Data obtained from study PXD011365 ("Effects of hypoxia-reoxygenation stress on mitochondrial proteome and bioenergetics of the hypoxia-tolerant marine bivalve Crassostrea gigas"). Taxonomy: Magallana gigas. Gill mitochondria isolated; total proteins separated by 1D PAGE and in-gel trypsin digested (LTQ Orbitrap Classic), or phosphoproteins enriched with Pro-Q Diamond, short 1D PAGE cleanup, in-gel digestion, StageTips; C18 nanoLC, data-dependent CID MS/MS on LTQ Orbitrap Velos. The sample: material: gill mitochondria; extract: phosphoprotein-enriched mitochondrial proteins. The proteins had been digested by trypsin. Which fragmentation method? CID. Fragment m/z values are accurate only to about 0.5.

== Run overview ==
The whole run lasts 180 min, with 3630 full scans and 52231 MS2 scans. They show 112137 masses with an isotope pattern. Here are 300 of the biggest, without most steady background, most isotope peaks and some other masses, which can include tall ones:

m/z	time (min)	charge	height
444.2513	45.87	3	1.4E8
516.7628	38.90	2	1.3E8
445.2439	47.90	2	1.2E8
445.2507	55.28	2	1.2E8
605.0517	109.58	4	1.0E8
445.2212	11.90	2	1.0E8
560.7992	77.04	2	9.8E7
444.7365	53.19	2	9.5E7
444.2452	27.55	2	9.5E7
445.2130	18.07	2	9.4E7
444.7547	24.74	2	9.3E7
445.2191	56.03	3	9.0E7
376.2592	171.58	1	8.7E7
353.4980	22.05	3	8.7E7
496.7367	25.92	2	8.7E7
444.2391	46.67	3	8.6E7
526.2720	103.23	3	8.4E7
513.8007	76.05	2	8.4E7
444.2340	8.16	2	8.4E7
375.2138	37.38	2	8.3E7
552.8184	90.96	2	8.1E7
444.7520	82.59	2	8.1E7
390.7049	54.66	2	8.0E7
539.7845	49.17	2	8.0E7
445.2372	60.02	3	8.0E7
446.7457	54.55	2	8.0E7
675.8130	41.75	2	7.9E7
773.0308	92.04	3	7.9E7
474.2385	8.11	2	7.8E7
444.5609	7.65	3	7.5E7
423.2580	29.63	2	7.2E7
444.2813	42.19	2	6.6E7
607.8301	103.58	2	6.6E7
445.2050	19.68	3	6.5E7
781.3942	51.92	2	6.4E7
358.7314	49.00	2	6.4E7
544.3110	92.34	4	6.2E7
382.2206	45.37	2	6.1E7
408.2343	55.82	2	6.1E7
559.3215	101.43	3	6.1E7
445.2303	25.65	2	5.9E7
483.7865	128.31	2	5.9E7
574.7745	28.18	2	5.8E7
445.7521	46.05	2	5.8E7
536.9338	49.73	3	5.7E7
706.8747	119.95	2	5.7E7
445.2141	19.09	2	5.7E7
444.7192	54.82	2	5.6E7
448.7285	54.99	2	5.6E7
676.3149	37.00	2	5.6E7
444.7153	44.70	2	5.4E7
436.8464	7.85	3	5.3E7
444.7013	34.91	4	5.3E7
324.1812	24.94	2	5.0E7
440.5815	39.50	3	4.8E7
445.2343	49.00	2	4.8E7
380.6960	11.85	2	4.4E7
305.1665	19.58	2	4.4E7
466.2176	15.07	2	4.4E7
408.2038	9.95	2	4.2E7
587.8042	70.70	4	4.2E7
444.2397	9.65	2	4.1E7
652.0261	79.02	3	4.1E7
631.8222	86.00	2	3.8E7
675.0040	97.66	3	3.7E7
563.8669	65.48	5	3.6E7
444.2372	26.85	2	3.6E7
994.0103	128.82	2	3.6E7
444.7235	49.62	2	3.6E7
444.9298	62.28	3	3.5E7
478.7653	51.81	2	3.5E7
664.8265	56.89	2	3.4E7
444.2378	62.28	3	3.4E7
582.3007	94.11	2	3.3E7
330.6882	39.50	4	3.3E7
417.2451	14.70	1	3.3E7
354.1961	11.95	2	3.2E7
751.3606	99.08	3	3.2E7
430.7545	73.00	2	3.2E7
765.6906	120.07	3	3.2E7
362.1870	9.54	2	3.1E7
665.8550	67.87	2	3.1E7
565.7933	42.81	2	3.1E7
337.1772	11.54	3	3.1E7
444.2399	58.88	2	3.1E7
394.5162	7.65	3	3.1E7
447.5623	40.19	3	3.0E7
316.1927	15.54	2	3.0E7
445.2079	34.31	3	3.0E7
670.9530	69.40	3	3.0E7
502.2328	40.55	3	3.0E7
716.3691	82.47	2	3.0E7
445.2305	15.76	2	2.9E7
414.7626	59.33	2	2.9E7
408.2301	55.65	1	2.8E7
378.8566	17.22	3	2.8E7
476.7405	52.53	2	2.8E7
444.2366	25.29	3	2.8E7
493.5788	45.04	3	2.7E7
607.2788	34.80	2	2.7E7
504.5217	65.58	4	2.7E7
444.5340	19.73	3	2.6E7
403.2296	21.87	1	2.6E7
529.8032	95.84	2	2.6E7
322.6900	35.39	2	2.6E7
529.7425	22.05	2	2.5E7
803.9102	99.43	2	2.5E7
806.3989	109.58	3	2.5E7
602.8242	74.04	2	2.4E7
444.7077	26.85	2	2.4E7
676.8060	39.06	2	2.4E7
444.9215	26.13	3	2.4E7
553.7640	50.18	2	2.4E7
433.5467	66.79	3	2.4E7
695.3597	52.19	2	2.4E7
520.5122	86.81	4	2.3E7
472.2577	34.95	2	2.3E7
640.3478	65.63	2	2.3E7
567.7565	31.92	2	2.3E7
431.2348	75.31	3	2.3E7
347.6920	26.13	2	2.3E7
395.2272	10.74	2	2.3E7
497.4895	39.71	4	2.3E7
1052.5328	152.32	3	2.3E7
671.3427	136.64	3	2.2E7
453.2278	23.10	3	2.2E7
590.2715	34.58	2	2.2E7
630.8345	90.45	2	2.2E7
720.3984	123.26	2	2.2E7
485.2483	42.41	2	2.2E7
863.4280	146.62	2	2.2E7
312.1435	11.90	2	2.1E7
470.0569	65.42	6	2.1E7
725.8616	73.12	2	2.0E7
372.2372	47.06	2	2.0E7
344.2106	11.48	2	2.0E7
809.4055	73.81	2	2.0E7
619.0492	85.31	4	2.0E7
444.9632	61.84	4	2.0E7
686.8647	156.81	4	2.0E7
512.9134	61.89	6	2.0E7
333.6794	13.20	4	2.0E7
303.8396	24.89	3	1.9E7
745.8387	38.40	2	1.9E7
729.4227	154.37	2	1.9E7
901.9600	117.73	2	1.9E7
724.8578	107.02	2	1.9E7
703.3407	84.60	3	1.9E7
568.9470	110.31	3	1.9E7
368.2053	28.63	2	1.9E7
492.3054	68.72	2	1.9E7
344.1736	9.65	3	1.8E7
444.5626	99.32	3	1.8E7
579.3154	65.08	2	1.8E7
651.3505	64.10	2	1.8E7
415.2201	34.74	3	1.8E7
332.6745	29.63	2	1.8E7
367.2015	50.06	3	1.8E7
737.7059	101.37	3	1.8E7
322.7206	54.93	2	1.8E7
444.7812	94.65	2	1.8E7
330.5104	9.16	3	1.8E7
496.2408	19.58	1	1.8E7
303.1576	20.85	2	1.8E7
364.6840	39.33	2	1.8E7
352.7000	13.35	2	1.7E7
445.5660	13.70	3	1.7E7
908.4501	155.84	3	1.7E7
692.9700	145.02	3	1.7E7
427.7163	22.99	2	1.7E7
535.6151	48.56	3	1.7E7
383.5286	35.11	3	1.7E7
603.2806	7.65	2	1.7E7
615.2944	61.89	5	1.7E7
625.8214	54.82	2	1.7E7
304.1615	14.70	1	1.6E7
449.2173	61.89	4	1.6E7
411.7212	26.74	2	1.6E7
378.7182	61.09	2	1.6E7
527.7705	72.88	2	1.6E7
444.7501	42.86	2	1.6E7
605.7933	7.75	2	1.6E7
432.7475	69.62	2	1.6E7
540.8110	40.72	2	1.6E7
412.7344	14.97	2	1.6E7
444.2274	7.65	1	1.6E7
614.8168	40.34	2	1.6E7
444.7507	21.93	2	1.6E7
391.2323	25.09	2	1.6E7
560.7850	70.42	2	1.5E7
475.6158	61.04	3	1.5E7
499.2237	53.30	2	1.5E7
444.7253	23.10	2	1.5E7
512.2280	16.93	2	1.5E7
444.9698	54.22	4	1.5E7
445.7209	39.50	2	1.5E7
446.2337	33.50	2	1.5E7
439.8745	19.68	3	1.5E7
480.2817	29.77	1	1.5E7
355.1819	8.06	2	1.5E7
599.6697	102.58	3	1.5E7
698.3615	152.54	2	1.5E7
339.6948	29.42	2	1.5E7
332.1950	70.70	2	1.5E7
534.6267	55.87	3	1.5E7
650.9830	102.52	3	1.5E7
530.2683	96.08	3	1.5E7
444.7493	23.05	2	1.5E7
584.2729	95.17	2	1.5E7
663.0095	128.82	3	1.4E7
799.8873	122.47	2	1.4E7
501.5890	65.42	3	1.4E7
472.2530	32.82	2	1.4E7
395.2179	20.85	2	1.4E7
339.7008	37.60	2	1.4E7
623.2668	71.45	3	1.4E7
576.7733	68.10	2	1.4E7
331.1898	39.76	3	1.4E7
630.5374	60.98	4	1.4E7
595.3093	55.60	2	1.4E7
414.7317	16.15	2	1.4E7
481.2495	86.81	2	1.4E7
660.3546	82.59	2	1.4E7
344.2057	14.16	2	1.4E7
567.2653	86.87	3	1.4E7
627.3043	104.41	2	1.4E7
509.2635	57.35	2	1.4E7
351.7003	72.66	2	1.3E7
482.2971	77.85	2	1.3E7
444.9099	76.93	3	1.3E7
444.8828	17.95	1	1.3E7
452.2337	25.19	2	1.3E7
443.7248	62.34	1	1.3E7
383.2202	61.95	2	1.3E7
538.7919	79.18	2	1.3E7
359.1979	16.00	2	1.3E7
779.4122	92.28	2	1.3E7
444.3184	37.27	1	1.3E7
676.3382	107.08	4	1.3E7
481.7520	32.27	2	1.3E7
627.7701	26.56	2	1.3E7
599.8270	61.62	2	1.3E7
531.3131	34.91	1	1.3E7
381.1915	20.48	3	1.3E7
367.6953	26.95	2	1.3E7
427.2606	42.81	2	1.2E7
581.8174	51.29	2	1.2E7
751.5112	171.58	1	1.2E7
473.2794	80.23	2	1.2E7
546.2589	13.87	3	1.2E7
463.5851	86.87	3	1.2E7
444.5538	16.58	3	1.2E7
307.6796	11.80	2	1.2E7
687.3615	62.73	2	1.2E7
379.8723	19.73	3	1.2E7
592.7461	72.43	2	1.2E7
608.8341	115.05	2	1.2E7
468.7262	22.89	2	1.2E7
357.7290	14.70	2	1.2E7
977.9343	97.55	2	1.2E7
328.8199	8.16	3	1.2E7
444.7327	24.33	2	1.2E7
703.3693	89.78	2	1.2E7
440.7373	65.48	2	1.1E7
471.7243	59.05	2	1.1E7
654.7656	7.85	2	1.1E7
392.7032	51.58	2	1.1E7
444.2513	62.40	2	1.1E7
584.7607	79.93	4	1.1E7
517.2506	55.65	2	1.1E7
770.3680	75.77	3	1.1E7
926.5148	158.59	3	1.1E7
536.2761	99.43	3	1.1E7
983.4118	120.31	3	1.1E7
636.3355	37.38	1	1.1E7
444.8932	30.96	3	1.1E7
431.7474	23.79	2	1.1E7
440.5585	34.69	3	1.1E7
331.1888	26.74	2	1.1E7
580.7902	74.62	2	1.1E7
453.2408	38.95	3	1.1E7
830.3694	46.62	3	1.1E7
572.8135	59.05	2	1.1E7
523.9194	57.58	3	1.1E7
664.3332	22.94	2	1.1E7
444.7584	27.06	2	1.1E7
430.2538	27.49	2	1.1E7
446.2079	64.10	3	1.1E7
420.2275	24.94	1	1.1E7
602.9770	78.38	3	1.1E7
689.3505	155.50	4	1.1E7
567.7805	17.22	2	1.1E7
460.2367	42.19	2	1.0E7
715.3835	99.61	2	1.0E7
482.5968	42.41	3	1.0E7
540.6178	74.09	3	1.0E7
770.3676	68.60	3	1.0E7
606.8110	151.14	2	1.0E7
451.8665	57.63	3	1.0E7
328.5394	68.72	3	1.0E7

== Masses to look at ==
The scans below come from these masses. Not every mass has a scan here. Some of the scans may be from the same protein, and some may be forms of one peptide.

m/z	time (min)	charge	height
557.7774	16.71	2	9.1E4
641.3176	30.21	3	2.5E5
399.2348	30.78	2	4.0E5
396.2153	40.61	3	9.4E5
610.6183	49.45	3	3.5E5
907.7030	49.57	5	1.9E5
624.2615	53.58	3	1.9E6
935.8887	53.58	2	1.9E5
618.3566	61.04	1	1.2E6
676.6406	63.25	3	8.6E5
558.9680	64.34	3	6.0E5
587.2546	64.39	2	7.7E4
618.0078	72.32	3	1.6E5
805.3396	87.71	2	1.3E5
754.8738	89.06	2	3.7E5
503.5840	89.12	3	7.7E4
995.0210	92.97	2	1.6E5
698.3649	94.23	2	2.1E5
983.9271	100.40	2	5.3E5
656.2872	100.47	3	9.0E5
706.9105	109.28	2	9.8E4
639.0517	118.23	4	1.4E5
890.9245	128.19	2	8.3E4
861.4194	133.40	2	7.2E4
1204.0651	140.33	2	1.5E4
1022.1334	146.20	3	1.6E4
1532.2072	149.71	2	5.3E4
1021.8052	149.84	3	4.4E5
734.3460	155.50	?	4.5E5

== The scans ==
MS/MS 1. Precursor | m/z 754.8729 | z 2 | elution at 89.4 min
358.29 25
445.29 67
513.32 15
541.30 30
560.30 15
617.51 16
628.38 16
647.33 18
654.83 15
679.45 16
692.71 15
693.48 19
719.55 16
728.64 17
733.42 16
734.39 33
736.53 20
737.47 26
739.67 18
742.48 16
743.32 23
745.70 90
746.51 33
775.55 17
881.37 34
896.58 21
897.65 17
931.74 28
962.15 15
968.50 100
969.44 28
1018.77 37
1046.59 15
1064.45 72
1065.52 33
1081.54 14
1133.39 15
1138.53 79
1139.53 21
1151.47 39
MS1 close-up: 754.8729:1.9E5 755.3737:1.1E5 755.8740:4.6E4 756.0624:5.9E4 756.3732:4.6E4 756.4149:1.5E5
ID: AEAVGISFSMASPNK
How sure: 99%
Peak labels: 968.50: y9; 745.70: precursor-H2O++; 1138.53: y11; 1064.45: b11; 445.29: y4; 1151.47: b12; 881.37: y8; 1065.52: b11 13C; 734.39: y7; 541.30: b6; 969.44: y9 13C; 358.29: y3; 1139.53: y11 13C; 647.33: y6; 775.55: b8; 719.55: y14++; 628.38: b7; 654.83: y13++; 513.32: a6; 1046.59: b11-H2O; 1081.54: y10

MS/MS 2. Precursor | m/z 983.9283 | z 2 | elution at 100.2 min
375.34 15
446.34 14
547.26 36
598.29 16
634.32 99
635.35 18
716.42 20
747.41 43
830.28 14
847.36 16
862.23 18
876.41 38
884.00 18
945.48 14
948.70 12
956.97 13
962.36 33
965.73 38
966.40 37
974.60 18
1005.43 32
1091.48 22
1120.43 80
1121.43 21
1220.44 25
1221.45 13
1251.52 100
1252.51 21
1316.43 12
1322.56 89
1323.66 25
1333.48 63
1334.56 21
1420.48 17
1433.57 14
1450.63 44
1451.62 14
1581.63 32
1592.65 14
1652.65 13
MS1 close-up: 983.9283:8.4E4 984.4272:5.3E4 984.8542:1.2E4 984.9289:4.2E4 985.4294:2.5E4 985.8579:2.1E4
ID: NEAAMQAMDEELSTAEAR
How sure: 99%
Peak labels: 1251.52: y11; 634.32: y6; 1322.56: y12; 1120.43: y10; 1333.48: b12; 1450.63: y13; 747.41: y7; 876.41: y8; 547.26: y5; 962.36: b9; 1005.43: y9; 1581.63: y14; 1220.44: b11; 1323.66: y12 13C; 1091.48: b10; 1252.51: y11 13C; 1334.56: b12 13C; 1121.43: y10 13C; 716.42: b7; 862.23: y16++; 635.35: y6 13C; 1420.48: b13; 847.36: b8; 375.34: y3; 1451.62: y13 13C; 830.28: b8-NH3; 446.34: y4; 1433.57: y13-NH3; 1592.65: b15; 1221.45: b11 13C; 1652.65: y15; 1316.43: b12-NH3

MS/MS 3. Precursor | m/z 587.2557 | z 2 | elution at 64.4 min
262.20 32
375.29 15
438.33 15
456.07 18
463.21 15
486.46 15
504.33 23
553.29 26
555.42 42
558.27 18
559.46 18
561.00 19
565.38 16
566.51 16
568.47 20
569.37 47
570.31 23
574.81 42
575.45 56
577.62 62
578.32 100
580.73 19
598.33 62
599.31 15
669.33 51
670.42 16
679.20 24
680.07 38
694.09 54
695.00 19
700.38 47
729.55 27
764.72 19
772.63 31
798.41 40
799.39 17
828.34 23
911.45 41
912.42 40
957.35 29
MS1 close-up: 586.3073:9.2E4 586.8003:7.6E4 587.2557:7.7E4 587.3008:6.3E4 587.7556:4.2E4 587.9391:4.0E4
ID: TDEQFDSFGK
How sure: 99%
Peak labels: 578.32: precursor-H2O++; 700.38: y6; 957.35: y8; 553.29: y5; 828.34: y7; 456.07: b4-H2O; 438.33: y4

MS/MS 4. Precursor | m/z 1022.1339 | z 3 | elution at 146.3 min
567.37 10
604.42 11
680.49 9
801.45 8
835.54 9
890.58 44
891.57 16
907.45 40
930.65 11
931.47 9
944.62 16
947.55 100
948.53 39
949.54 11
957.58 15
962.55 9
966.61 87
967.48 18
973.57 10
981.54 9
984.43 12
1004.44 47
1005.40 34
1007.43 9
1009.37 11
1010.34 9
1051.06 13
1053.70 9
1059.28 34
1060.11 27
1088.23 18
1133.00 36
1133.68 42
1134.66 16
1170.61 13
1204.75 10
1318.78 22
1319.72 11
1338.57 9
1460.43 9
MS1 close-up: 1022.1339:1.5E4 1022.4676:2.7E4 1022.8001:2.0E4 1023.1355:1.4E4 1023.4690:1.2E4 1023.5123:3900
ID: VSEIENEFNN(+0.98)YDQYNAWGPIYQEIK
How sure: 30%
Other contenders: VSEIEN(+0.98)EFNNYDQYNAWGPIYQEIK, 20%; VSEIENEFN(+0.98)NYDQYNAWGPIYQEIK, 20%; VSEIENEFNNYDQ(+0.98)YNAWGPIYQEIK, 5%
Same sequence; the site is what is uncertain.
Peak labels (best match): 947.55: y8; 966.61: b16++; 890.58: y7; 1133.68: y9; 1133.00: y18++; 1059.28: y17++; 1318.78: y11; 1088.23: b18++; 891.57: y7 13C; 1134.66: y9 13C; 944.62: y15++; 957.58: b16-H2O++; 1319.72: y11 13C; 1204.75: y10; 567.37: y9++; 680.49: y5; 1338.57: b22++; 801.45: b7

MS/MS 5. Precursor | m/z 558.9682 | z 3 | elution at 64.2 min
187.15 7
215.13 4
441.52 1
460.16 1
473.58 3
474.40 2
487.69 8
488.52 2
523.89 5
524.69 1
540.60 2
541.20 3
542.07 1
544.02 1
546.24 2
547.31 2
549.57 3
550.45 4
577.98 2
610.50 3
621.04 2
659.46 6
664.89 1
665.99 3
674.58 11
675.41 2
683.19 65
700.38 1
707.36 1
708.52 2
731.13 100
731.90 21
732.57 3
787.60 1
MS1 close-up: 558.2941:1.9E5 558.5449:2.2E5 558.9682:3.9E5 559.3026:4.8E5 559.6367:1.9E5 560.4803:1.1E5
ID: TIIQEQDKGLDSLSK
How sure: 99%
Peak labels: 731.13: y13++; 674.58: y12++; 487.69: y13+++; 187.15: a2; 215.13: b2; 610.50: y11++

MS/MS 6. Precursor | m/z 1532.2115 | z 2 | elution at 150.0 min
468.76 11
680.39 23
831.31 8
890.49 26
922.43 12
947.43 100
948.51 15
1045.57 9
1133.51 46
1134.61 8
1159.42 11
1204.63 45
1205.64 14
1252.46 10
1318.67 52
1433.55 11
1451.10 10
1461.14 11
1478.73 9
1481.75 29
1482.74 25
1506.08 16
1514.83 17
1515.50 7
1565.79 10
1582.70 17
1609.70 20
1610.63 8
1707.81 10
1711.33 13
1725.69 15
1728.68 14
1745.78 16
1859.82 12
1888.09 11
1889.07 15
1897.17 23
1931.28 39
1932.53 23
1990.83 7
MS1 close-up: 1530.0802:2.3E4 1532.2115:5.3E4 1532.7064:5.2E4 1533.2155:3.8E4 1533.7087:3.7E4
ID: VSEIENEFNNYDQYNAWGPIYQEIK
How sure: 90%
Peak labels: 947.43: y8; 1318.67: y11; 1133.51: y9; 1204.63: y10; 1481.75: y12; 890.49: y7; 1482.74: y12 13C; 680.39: y5; 1609.70: y13; 1582.70: b13; 1745.78: b14; 1889.07: y15 13C; 1728.68: b14-NH3; 1205.64: y10 13C; 1859.82: b15; 1888.09: y15; 1159.42: b10-NH3; 1707.81: y14-NH3; 1045.57: b9-NH3; 1134.61: y9 13C; 1610.63: y13 13C

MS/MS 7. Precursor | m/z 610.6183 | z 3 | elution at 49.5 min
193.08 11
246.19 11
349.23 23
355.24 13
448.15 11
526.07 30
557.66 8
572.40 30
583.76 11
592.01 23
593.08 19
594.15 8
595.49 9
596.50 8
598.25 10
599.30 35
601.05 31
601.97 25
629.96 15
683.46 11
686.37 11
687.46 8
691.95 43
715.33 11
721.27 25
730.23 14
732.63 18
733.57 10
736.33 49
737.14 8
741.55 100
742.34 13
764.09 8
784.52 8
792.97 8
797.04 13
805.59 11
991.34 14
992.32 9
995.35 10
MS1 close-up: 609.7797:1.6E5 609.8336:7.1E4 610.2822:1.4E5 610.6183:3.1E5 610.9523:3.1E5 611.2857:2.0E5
ID: (+57.02)-YQVSIHETENPNDAR
How sure: 80%
Peak labels: 741.55: y13++; 691.95: y12++; 572.40: y5; 349.23: b2; 592.01: y10++; 732.63: y13-H2O++; 629.96: b10++; 805.59: y14++; 686.37: y6; 448.15: b3; 193.08: a1; 246.19: y2; 792.97: b13++

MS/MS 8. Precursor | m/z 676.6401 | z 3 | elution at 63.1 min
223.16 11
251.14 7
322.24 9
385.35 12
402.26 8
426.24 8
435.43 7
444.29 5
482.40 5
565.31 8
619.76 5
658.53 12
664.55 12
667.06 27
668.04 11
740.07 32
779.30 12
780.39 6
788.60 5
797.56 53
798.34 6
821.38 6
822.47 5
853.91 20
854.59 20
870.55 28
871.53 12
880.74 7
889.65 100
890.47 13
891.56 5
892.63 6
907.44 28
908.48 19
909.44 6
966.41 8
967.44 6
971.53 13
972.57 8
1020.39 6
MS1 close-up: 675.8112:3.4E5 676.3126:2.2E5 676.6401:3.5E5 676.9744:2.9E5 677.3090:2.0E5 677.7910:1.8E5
ID: SYAIDPTYHNTSENPYR
How sure: 90%
Peak labels: 889.65: y15++; 797.56: y13++ or b14++; 740.07: y12++; 667.06: b12-H2O++; 853.91: y14++; 223.16: a2; 322.24: b3; 251.14: b2

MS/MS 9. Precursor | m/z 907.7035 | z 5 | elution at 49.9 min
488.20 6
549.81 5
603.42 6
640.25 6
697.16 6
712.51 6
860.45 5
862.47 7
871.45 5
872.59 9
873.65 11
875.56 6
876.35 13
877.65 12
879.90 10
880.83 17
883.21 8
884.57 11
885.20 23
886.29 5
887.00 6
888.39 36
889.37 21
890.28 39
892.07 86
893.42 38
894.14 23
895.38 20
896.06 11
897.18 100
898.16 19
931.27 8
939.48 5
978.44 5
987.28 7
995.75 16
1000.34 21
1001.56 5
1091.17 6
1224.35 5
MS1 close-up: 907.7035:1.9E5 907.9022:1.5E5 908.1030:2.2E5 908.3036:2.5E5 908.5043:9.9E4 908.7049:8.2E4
ID: not identified

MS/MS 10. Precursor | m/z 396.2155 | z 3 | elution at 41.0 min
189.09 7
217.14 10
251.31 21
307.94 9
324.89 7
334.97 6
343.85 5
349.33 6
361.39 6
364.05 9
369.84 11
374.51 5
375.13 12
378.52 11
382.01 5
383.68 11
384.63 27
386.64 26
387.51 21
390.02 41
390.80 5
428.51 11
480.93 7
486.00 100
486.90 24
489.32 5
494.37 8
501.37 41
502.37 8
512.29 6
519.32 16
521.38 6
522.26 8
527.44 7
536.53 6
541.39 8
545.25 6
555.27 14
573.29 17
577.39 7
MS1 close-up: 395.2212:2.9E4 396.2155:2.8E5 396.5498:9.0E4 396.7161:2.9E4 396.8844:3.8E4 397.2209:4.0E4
ID: DTDQLIPEKK
How sure: 99%
Peak labels: 486.00: y8++; 501.37: y4; 251.31: y4++; 573.29: b5; 555.27: b5-H2O; 428.51: y7++; 217.14: b2; 307.94: y5++; 502.37: y4 13C; 189.09: a2; 536.53: y9++; 343.85: b6++

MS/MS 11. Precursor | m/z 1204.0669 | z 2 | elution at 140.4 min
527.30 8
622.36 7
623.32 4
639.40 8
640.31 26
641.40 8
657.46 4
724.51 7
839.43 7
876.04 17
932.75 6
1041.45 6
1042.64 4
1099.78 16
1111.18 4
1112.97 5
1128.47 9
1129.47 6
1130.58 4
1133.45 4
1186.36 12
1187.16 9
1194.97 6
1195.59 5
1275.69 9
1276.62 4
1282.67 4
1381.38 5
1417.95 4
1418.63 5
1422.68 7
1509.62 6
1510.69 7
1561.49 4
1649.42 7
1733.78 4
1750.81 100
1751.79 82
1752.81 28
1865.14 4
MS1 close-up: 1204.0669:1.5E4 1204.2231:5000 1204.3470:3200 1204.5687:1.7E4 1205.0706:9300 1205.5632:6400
ID: QTVTNIPGSSFFSSDDSFAMIR
How sure: 90%
Peak labels: 1750.81: y16; 1751.79: y16 13C; 640.31: b6-NH3; 876.04: y16++; 1275.69: y11; 1128.47: y10; 641.40: b6-NH3 13C; 527.30: b5-NH3; 639.40: b6-H2O; 839.43: y7; 724.51: y6; 1422.68: y12; 1041.45: y9; 1129.47: y10 13C; 932.75: y17++; 1509.62: y13; 657.46: b6; 1733.78: y16-NH3; 1276.62: y11 13C; 1042.64: y9 13C

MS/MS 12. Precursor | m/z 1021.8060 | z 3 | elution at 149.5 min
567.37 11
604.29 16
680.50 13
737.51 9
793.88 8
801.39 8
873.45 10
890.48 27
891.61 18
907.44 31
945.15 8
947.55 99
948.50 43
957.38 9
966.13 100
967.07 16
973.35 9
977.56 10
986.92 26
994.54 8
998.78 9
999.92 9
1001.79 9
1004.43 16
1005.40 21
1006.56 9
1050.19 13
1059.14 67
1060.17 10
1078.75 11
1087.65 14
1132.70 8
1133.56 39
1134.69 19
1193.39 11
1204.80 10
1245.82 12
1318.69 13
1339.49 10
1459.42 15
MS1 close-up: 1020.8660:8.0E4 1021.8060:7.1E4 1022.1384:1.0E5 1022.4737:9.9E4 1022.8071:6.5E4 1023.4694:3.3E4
The same neutral mass as scan 6, in a different charge state and at about the same time. Shared peaks include that scan's y5, y7, y8, y9 and y11.
ID: VSEIENEFNNYDQYNAWGPIYQEIK
How sure: 90%
Peak labels: 966.13: b16++; 947.55: y8; 1059.14: b17++; 1133.56: y9; 890.48: y7; 1134.69: y9 13C; 891.61: y7 13C; 1459.42: b24++; 1087.65: b18++; 1318.69: y11; 680.50: y5; 567.37: y9++; 873.45: b14++ or y7-NH3; 1339.49: b11; 1001.79: y16++; 801.39: b7

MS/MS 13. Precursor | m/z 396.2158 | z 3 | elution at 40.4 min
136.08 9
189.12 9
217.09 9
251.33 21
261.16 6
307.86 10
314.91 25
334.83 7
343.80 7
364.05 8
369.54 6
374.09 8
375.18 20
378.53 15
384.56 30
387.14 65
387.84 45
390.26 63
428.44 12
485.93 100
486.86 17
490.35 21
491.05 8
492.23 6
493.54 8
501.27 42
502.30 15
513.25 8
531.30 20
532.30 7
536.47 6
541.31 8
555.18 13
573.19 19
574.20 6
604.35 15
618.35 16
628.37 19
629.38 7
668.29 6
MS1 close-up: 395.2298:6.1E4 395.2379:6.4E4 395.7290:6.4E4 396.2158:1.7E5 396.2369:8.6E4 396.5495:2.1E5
The same precursor as scan 10. The peaks in common include scan 10's b5, b6++, y4, y4++, y5++, y7++, y8++ and y9++.
ID: DTDQLIPEKK
How sure: 99%
Peak labels: 485.93: y8++; 387.14: y3-NH3; 390.26: precursor-H2O+++; 501.27: y4; 251.33: y4++; 573.19: b5; 502.30: y4 13C; 555.18: b5-H2O; 428.44: y7++; 307.86: y5++; 217.09: b2; 189.12: a2; 343.80: b6++; 334.83: b6-H2O++; 668.29: b6-H2O; 536.47: y9++; 574.20: b5 13C

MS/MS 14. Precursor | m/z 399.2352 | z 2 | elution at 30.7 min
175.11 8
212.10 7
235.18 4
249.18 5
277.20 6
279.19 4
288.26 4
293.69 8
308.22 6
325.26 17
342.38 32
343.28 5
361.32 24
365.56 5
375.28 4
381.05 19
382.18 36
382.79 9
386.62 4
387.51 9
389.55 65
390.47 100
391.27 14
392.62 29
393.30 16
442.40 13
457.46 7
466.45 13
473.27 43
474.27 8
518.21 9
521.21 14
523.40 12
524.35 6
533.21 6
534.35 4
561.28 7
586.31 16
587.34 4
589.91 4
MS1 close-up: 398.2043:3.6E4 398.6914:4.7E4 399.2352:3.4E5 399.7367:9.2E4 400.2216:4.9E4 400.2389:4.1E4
ID: NPIGQIR
How sure: 99%
Peak labels: 390.47: precursor-H2O++; 473.27: y4; 382.18: b4; 342.38: y6++; 325.26: b3; 586.31: y5; 293.69: y5++; 175.11: y1; 474.27: y4 13C; 212.10: b2; 308.22: b3-NH3; 288.26: y2; 587.34: y5 13C

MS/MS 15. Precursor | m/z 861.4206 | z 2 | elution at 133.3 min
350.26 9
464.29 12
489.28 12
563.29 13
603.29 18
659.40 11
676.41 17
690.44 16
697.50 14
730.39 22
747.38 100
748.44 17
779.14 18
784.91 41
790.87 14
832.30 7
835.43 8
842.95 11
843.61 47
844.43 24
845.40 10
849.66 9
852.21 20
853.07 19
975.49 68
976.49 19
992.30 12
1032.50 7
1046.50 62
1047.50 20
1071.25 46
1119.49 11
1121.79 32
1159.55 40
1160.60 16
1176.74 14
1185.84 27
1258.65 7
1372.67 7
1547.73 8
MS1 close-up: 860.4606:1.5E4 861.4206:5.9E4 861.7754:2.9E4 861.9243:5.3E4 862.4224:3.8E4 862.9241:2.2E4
ID: YWNVLALDGSNWQR
How sure: 99%
Peak labels: 747.38: y6 or b6; 975.49: y8; 1046.50: y9; 1159.55: y10; 730.39: b6-NH3; 852.21: precursor-H2O++; 1047.50: y9 13C; 976.49: y8 13C; 603.29: y4; 676.41: b5; 1160.60: y10 13C; 690.44: y5; 563.29: b4; 464.29: b3; 489.28: y3; 659.40: b5-NH3; 1119.49: b10; 350.26: b2; 1547.73: b13; 1258.65: y11; 1372.67: y12; 1032.50: b9

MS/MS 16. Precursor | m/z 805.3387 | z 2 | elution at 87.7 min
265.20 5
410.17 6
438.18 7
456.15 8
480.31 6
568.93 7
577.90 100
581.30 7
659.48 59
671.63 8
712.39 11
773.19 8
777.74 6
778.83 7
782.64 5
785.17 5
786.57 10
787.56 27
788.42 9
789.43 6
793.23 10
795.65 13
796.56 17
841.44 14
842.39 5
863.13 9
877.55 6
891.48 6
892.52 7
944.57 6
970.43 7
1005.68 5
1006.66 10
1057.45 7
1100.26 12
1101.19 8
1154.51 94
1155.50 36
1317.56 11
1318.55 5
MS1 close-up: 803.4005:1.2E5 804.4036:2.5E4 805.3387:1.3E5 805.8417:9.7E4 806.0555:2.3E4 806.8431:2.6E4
ID: EYYPSEEMTGFEK
How sure: 99%
Peak labels: 577.90: y10++; 1154.51: y10; 659.48: y11++; 1155.50: y10 13C; 796.56: precursor-H2O++; 841.44: y7; 1317.56: y11; 712.39: y6; 456.15: b3; 1057.45: y9; 581.30: y5; 568.93: y10-H2O++; 438.18: b3-H2O; 970.43: y8; 480.31: y4; 265.20: a2; 842.39: y7 13C; 1318.55: y11 13C

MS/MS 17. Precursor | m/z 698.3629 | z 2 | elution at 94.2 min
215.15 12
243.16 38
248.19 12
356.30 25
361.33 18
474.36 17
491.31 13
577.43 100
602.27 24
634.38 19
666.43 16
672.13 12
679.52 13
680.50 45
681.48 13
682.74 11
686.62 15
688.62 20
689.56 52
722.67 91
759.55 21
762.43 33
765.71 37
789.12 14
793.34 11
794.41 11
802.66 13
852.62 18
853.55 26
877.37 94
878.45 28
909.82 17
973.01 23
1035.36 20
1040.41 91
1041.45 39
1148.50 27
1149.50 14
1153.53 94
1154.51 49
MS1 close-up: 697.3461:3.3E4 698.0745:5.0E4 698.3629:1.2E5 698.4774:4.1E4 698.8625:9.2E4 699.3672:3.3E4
ID: IELYDC(+57.02)QLITK
How sure: 99%
Peak labels: 577.43: y9++; 877.37: y7; 1153.53: y9; 1040.41: y8; 689.56: precursor-H2O++; 1154.51: y9 13C; 1041.45: y8 13C; 243.16: b2; 762.43: y6; 878.45: y7 13C; 1148.50: b9; 356.30: b3; 602.27: y5; 1035.36: b8; 634.38: b5; 361.33: y3; 474.36: y4; 1149.50: b9 13C; 491.31: a4; 215.15: a2; 248.19: y2; 794.41: b6

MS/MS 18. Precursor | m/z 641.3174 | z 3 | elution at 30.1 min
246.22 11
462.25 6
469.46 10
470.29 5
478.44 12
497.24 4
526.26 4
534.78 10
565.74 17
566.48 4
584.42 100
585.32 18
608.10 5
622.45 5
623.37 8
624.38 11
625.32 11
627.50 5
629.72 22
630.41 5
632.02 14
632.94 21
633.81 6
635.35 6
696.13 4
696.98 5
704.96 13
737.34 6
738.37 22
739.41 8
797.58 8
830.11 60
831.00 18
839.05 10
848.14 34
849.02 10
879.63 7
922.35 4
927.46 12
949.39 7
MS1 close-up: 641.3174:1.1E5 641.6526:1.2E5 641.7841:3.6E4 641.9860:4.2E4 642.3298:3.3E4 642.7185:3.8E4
ID: QVTGQQIPDQHGQSGDVK
How sure: 90%
Peak labels: 584.42: y11++; 830.11: b16-H2O++; 848.14: y16++; 738.37: b7-NH3; 565.74: y16+++; 632.02: y12-H2O++; 704.96: y13++; 478.44: y9++; 624.38: b6-H2O; 246.22: y2; 839.05: b16++ or y16-H2O++; 469.46: y9-H2O++; 797.58: y15++; 739.41: b7-NH3 13C; 949.39: b9-H2O; 737.34: b7-H2O; 497.24: b5-NH3

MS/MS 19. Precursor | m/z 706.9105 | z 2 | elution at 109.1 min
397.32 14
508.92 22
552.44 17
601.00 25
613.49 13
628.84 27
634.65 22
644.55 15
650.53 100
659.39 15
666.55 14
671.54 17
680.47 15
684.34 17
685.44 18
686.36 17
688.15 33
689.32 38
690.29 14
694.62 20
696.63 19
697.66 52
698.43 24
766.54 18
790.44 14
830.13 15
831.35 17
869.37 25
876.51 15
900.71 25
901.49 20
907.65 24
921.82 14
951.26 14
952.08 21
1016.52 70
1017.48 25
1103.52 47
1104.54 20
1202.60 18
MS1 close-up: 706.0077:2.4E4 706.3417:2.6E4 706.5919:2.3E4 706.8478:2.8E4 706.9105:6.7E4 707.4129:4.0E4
ID: IPVSPEGLNFIVK
How sure: 99%
Peak labels: 650.53: y12++; 1016.52: y9; 697.66: precursor-H2O++; 1103.52: y10; 1017.48: y9 13C; 508.92: y9++; 1104.54: y10 13C; 1202.60: y11; 552.44: y10++; 680.47: b7; 397.32: b4; 790.44: y7

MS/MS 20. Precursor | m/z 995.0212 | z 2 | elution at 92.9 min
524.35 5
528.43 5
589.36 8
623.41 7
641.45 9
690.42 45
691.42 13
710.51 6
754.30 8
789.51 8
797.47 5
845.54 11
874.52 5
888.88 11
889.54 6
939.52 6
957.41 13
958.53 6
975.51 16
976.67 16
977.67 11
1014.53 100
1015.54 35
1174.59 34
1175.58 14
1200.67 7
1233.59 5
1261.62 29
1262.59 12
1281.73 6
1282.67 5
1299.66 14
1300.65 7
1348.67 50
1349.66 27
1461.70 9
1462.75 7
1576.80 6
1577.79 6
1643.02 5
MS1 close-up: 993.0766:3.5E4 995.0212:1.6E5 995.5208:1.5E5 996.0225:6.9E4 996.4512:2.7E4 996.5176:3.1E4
ID: LVSLDISSC(+57.02)PQVTNQSLK
How sure: 99%
Peak labels: 1014.53: y9; 1348.67: y12; 690.42: y6; 1015.54: y9 13C; 1174.59: y10; 1261.62: y11; 1349.66: y12 13C; 975.51: b9; 1299.66: b12; 1175.58: y10 13C; 691.42: y6 13C; 957.41: b9-H2O; 1262.59: y11 13C; 888.88: y16++; 845.54: y15++; 1461.70: y13; 641.45: b6; 789.51: y7; 589.36: y5; 1300.65: b12 13C; 1200.67: b11; 623.41: b6-H2O; 1462.75: y13 13C; 1577.79: y14 13C; 1576.80: y14; 958.53: b9-H2O 13C; 1281.73: b12-H2O; 710.51: b7-H2O; 797.47: b8-H2O; 528.43: b5; 1643.02: b15

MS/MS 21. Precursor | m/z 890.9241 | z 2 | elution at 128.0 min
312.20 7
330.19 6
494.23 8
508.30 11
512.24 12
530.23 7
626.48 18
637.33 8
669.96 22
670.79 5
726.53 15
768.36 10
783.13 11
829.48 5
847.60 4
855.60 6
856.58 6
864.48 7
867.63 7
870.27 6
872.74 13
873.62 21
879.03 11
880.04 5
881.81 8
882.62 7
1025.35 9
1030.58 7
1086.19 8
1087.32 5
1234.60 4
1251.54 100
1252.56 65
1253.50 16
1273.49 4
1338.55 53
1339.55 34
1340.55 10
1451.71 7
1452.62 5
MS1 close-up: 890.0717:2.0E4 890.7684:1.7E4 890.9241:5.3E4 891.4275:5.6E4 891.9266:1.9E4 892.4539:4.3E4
ID: ESILSPEQEMESFVR
How sure: 99%
Peak labels: 1251.54: y10; 1252.56: y10 13C; 1338.55: y11; 1339.55: y11 13C; 669.96: y11++; 626.48: y10++; 726.53: y12++; 512.24: b5-H2O; 508.30: y4; 783.13: y13++; 768.36: y6; 1025.35: y8; 637.33: y5; 881.81: precursor-H2O++; 1451.71: y12; 530.23: b5; 312.20: b3-H2O; 330.19: b3; 1452.62: y12 13C; 1273.49: b11; 1234.60: y10-NH3

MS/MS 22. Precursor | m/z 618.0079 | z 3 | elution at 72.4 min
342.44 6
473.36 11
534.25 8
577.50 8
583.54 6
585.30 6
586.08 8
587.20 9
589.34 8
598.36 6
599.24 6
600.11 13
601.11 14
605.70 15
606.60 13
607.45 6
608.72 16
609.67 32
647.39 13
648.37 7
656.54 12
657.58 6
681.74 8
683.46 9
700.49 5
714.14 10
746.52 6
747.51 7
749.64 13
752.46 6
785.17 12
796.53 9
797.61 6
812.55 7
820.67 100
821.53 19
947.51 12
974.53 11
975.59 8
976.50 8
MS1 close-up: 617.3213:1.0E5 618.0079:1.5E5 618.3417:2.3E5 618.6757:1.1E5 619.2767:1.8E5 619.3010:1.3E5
Against scan 14, this peptide measures about 1054.55 Da heavier. Shared peaks include that scan's y4 and y6++. Moved by the same mass, divided by the ion's charge: that scan's y5++ to 820.67 (y16++ here).
ID: LVAAADGTPMKNPIGQIR
How sure: 99%
Peak labels: 820.67: y16++; 749.64: y14++; 647.39: y12-H2O++; 785.17: y15++; 656.54: y12++; 473.36: y4; 714.14: y13++; 683.46: y6; 796.53: b9; 577.50: y10++; 585.30: b12++; 598.36: b7; 342.44: y6++

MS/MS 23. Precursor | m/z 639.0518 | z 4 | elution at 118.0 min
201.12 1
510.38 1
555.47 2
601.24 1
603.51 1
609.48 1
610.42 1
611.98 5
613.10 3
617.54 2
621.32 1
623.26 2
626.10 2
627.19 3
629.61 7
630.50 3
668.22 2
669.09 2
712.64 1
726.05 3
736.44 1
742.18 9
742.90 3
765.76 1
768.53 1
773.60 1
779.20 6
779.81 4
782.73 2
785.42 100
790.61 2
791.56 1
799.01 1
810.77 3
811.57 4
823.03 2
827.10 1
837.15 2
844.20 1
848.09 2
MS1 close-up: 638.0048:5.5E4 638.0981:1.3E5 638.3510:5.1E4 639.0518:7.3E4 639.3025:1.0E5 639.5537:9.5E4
ID: SLEDREEDEDLLTSMTGELDKK
How sure: 99%
Peak labels: 785.42: y20+++; 742.18: y19+++; 611.98: y11++; 726.05: y13++; 848.09: y15++; 823.03: y21+++; 555.47: y10++

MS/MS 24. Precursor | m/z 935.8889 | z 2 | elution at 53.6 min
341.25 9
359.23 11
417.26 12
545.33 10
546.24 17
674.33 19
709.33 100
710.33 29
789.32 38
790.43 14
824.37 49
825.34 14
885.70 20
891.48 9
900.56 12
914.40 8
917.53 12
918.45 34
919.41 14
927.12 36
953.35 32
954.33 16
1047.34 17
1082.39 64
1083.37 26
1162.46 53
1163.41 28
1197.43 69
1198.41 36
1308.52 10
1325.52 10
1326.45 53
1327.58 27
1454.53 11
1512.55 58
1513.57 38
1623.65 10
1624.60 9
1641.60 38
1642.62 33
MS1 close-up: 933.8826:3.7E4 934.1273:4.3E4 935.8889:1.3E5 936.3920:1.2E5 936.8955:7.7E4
ID: TKEWEDEEDYENQR
How sure: 99%
Peak labels: 709.33: y5; 1197.43: y9; 1082.39: y8; 1512.55: y11; 1162.46: b9; 1326.45: y10; 824.37: y6; 789.32: b6; 1513.57: y11 13C; 1641.60: y12; 1198.41: y9 13C; 927.12: precursor-H2O++; 918.45: b7; 1642.62: y12 13C; 953.35: y7; 710.33: y5 13C; 1163.41: b9 13C; 1327.58: y10 13C; 1083.37: y8 13C; 885.70: y13++; 674.33: b5; 1047.34: b8; 546.24: y4; 954.33: y7 13C; 790.43: b6 13C; 919.41: b7 13C; 825.34: y6 13C; 417.26: y3; 359.23: b3; 1454.53: b11; 1308.52: y10-H2O or b10-NH3; 1623.65: y12-H2O; 545.33: b4; 1325.52: b10; 341.25: b3-H2O

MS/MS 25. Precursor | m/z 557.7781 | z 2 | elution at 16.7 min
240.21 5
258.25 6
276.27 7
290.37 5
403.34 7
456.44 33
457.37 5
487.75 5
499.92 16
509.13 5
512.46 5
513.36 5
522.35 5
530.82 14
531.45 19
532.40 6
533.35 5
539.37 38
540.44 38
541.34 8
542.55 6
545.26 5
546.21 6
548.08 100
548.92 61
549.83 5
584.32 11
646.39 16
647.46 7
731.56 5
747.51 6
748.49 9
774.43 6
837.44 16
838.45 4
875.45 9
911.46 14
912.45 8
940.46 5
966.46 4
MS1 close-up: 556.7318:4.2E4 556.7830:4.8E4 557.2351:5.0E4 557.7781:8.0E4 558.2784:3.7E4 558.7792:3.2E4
ID: (-17.03)-QKTQDQIDR
How sure: 99%
Peak labels: 531.45: y4; 646.39: y5; 584.32: b5; 875.45: y7; 403.34: y3; 647.46: y5 13C; 774.43: y6; 532.40: y4 13C; 240.21: b2; 940.46: b8

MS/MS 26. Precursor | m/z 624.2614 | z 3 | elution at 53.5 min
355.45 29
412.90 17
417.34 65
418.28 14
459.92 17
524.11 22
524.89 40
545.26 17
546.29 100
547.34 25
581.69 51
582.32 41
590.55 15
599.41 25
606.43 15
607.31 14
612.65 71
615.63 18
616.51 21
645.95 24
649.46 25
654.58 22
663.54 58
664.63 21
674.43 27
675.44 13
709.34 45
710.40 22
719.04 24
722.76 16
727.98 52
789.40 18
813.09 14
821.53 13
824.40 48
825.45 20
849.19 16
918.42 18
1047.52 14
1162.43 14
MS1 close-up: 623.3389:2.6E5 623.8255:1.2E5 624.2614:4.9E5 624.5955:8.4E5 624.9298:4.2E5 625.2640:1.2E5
Same neutral mass as scan 24, in a different charge state and at about the same time. The peaks in common include scan 24's b6, b7, b8, b9, y3, y4, y5 and y6.
ID: TKEWEDEEDYENQR
How sure: 99%
Peak labels: 546.29: y4; 417.34: y3; 663.54: b10++; 727.98: b11++; 581.69: b9++; 824.40: y6; 709.34: y5; 355.45: y5++; 674.43: b5; 547.34: y4 13C; 599.41: y9++; 719.04: b11-H2O++; 524.11: b8++; 710.40: y5 13C; 825.45: y6 13C; 918.42: b7; 789.40: b6; 545.26: b4; 459.92: b7++; 412.90: y6++; 849.19: b13++; 418.28: y3 13C; 1162.43: b9; 1047.52: b8; 675.44: b5 13C; 821.53: y12++

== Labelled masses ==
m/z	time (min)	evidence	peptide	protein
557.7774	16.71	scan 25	(-17.03)-QKTQDQIDR	protein-tyrosine-phosphatase (K1RCK0)
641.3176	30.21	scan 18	QVTGQQIPDQHGQSGDVK	Bactericidal permeability increasing protein (A0A8W8JVF9)
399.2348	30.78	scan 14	NPIGQIR	Testis-expressed sequence 2 protein (K1RZX4)
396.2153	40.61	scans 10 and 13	DTDQLIPEKK	protein-tyrosine-phosphatase (K1RCK0)
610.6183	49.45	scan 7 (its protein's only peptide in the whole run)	(+57.02)-YQVSIHETENPNDAR (uncertain)	Sodium/potassium-transporting ATPase alpha chain (B3F730), if the peptide is right (rests on one peptide)
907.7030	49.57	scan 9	unassigned	-
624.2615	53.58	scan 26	TKEWEDEEDYENQR	protein-tyrosine-phosphatase (K1RCK0)
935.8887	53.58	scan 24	TKEWEDEEDYENQR	protein-tyrosine-phosphatase (K1RCK0)
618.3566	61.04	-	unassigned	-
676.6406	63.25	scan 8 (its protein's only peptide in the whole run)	SYAIDPTYHNTSENPYR	Uncharacterized protein (K1RFL9) (rests on one peptide)
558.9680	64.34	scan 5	TIIQEQDKGLDSLSK	Syntaxin-8 (A0A8W8I630)
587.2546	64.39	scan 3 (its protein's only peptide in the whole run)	TDEQFDSFGK	GDH/6PGL endoplasmic bifunctional protein (K1PSN8) (rests on one peptide)
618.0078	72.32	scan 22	LVAAADGTPMKNPIGQIR	a variant or close relative of Testis-expressed sequence 2 protein (K1RZX4)
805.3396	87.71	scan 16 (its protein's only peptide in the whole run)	EYYPSEEMTGFEK	Large ribosomal subunit protein uL22m (A0A8W8LEZ6) (rests on one peptide)
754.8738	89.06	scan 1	AEAVGISFSMASPNK	ATP synthase subunit delta, mitochondrial (K1PQJ9)
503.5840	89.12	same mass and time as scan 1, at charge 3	AEAVGISFSMASPNK	ATP synthase subunit delta, mitochondrial (K1PQJ9)
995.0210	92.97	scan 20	LVSLDISSC(+57.02)PQVTNQSLK	F-box/LRR-repeat protein 2 (A0A8W8NN72)
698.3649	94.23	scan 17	IELYDC(+57.02)QLITK	F-box/LRR-repeat protein 2 (A0A8W8NN72)
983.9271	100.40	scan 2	NEAAMQAMDEELSTAEAR	protein-tyrosine-phosphatase (K1RCK0)
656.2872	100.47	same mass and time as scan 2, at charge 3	NEAAMQAMDEELSTAEAR	protein-tyrosine-phosphatase (K1RCK0)
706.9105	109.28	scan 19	IPVSPEGLNFIVK	Bactericidal permeability increasing protein (A0A8W8JVF9)
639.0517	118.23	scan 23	SLEDREEDEDLLTSMTGELDKK	Testis-expressed sequence 2 protein (K1RZX4)
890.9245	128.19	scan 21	ESILSPEQEMESFVR	Testis-expressed sequence 2 protein (K1RZX4)
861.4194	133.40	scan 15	YWNVLALDGSNWQR	F-box/LRR-repeat protein 2 (A0A8W8NN72)
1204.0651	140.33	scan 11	QTVTNIPGSSFFSSDDSFAMIR	Succinyl-CoA:3-ketoacid-coenzyme A transferase (A0A8W8MR00)
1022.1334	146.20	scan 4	VSEIENEFNN(+0.98)YDQYNAWGPIYQEIK (only a guess)	protein-tyrosine-phosphatase (K1RCK0), if the peptide is right
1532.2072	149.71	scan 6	VSEIENEFNNYDQYNAWGPIYQEIK	protein-tyrosine-phosphatase (K1RCK0)
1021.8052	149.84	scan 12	VSEIENEFNNYDQYNAWGPIYQEIK	protein-tyrosine-phosphatase (K1RCK0)
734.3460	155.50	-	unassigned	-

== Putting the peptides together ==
- Scans 2, 6, 10, 12, 13, 24, 25 and 26: 5 peptides of protein-tyrosine-phosphatase (CGI_10025668, K1RCK0, Magallana gigas). These scans cover residues 2-44, 344-357, 362-371 and 389-397 of its 443 residues. Scan 4 may belong here too.
- Scans 14, 21, 22 and 23: 4 peptides of Testis-expressed sequence 2 protein (CGI_10025607, K1RZX4, Magallana gigas) or of its close relatives.
- Scans 15, 17 and 20: 3 peptides of F-box/LRR-repeat protein 2 (A0A8W8NN72, Magallana gigas). These scans cover residues 56-69, 147-164 and 395-405 of its 447 residues.
- Scans 18 and 19: 2 peptides of Bactericidal permeability increasing protein (A0A8W8JVF9, Magallana gigas). These scans cover residues 47-64 and 418-430 of its 481 residues.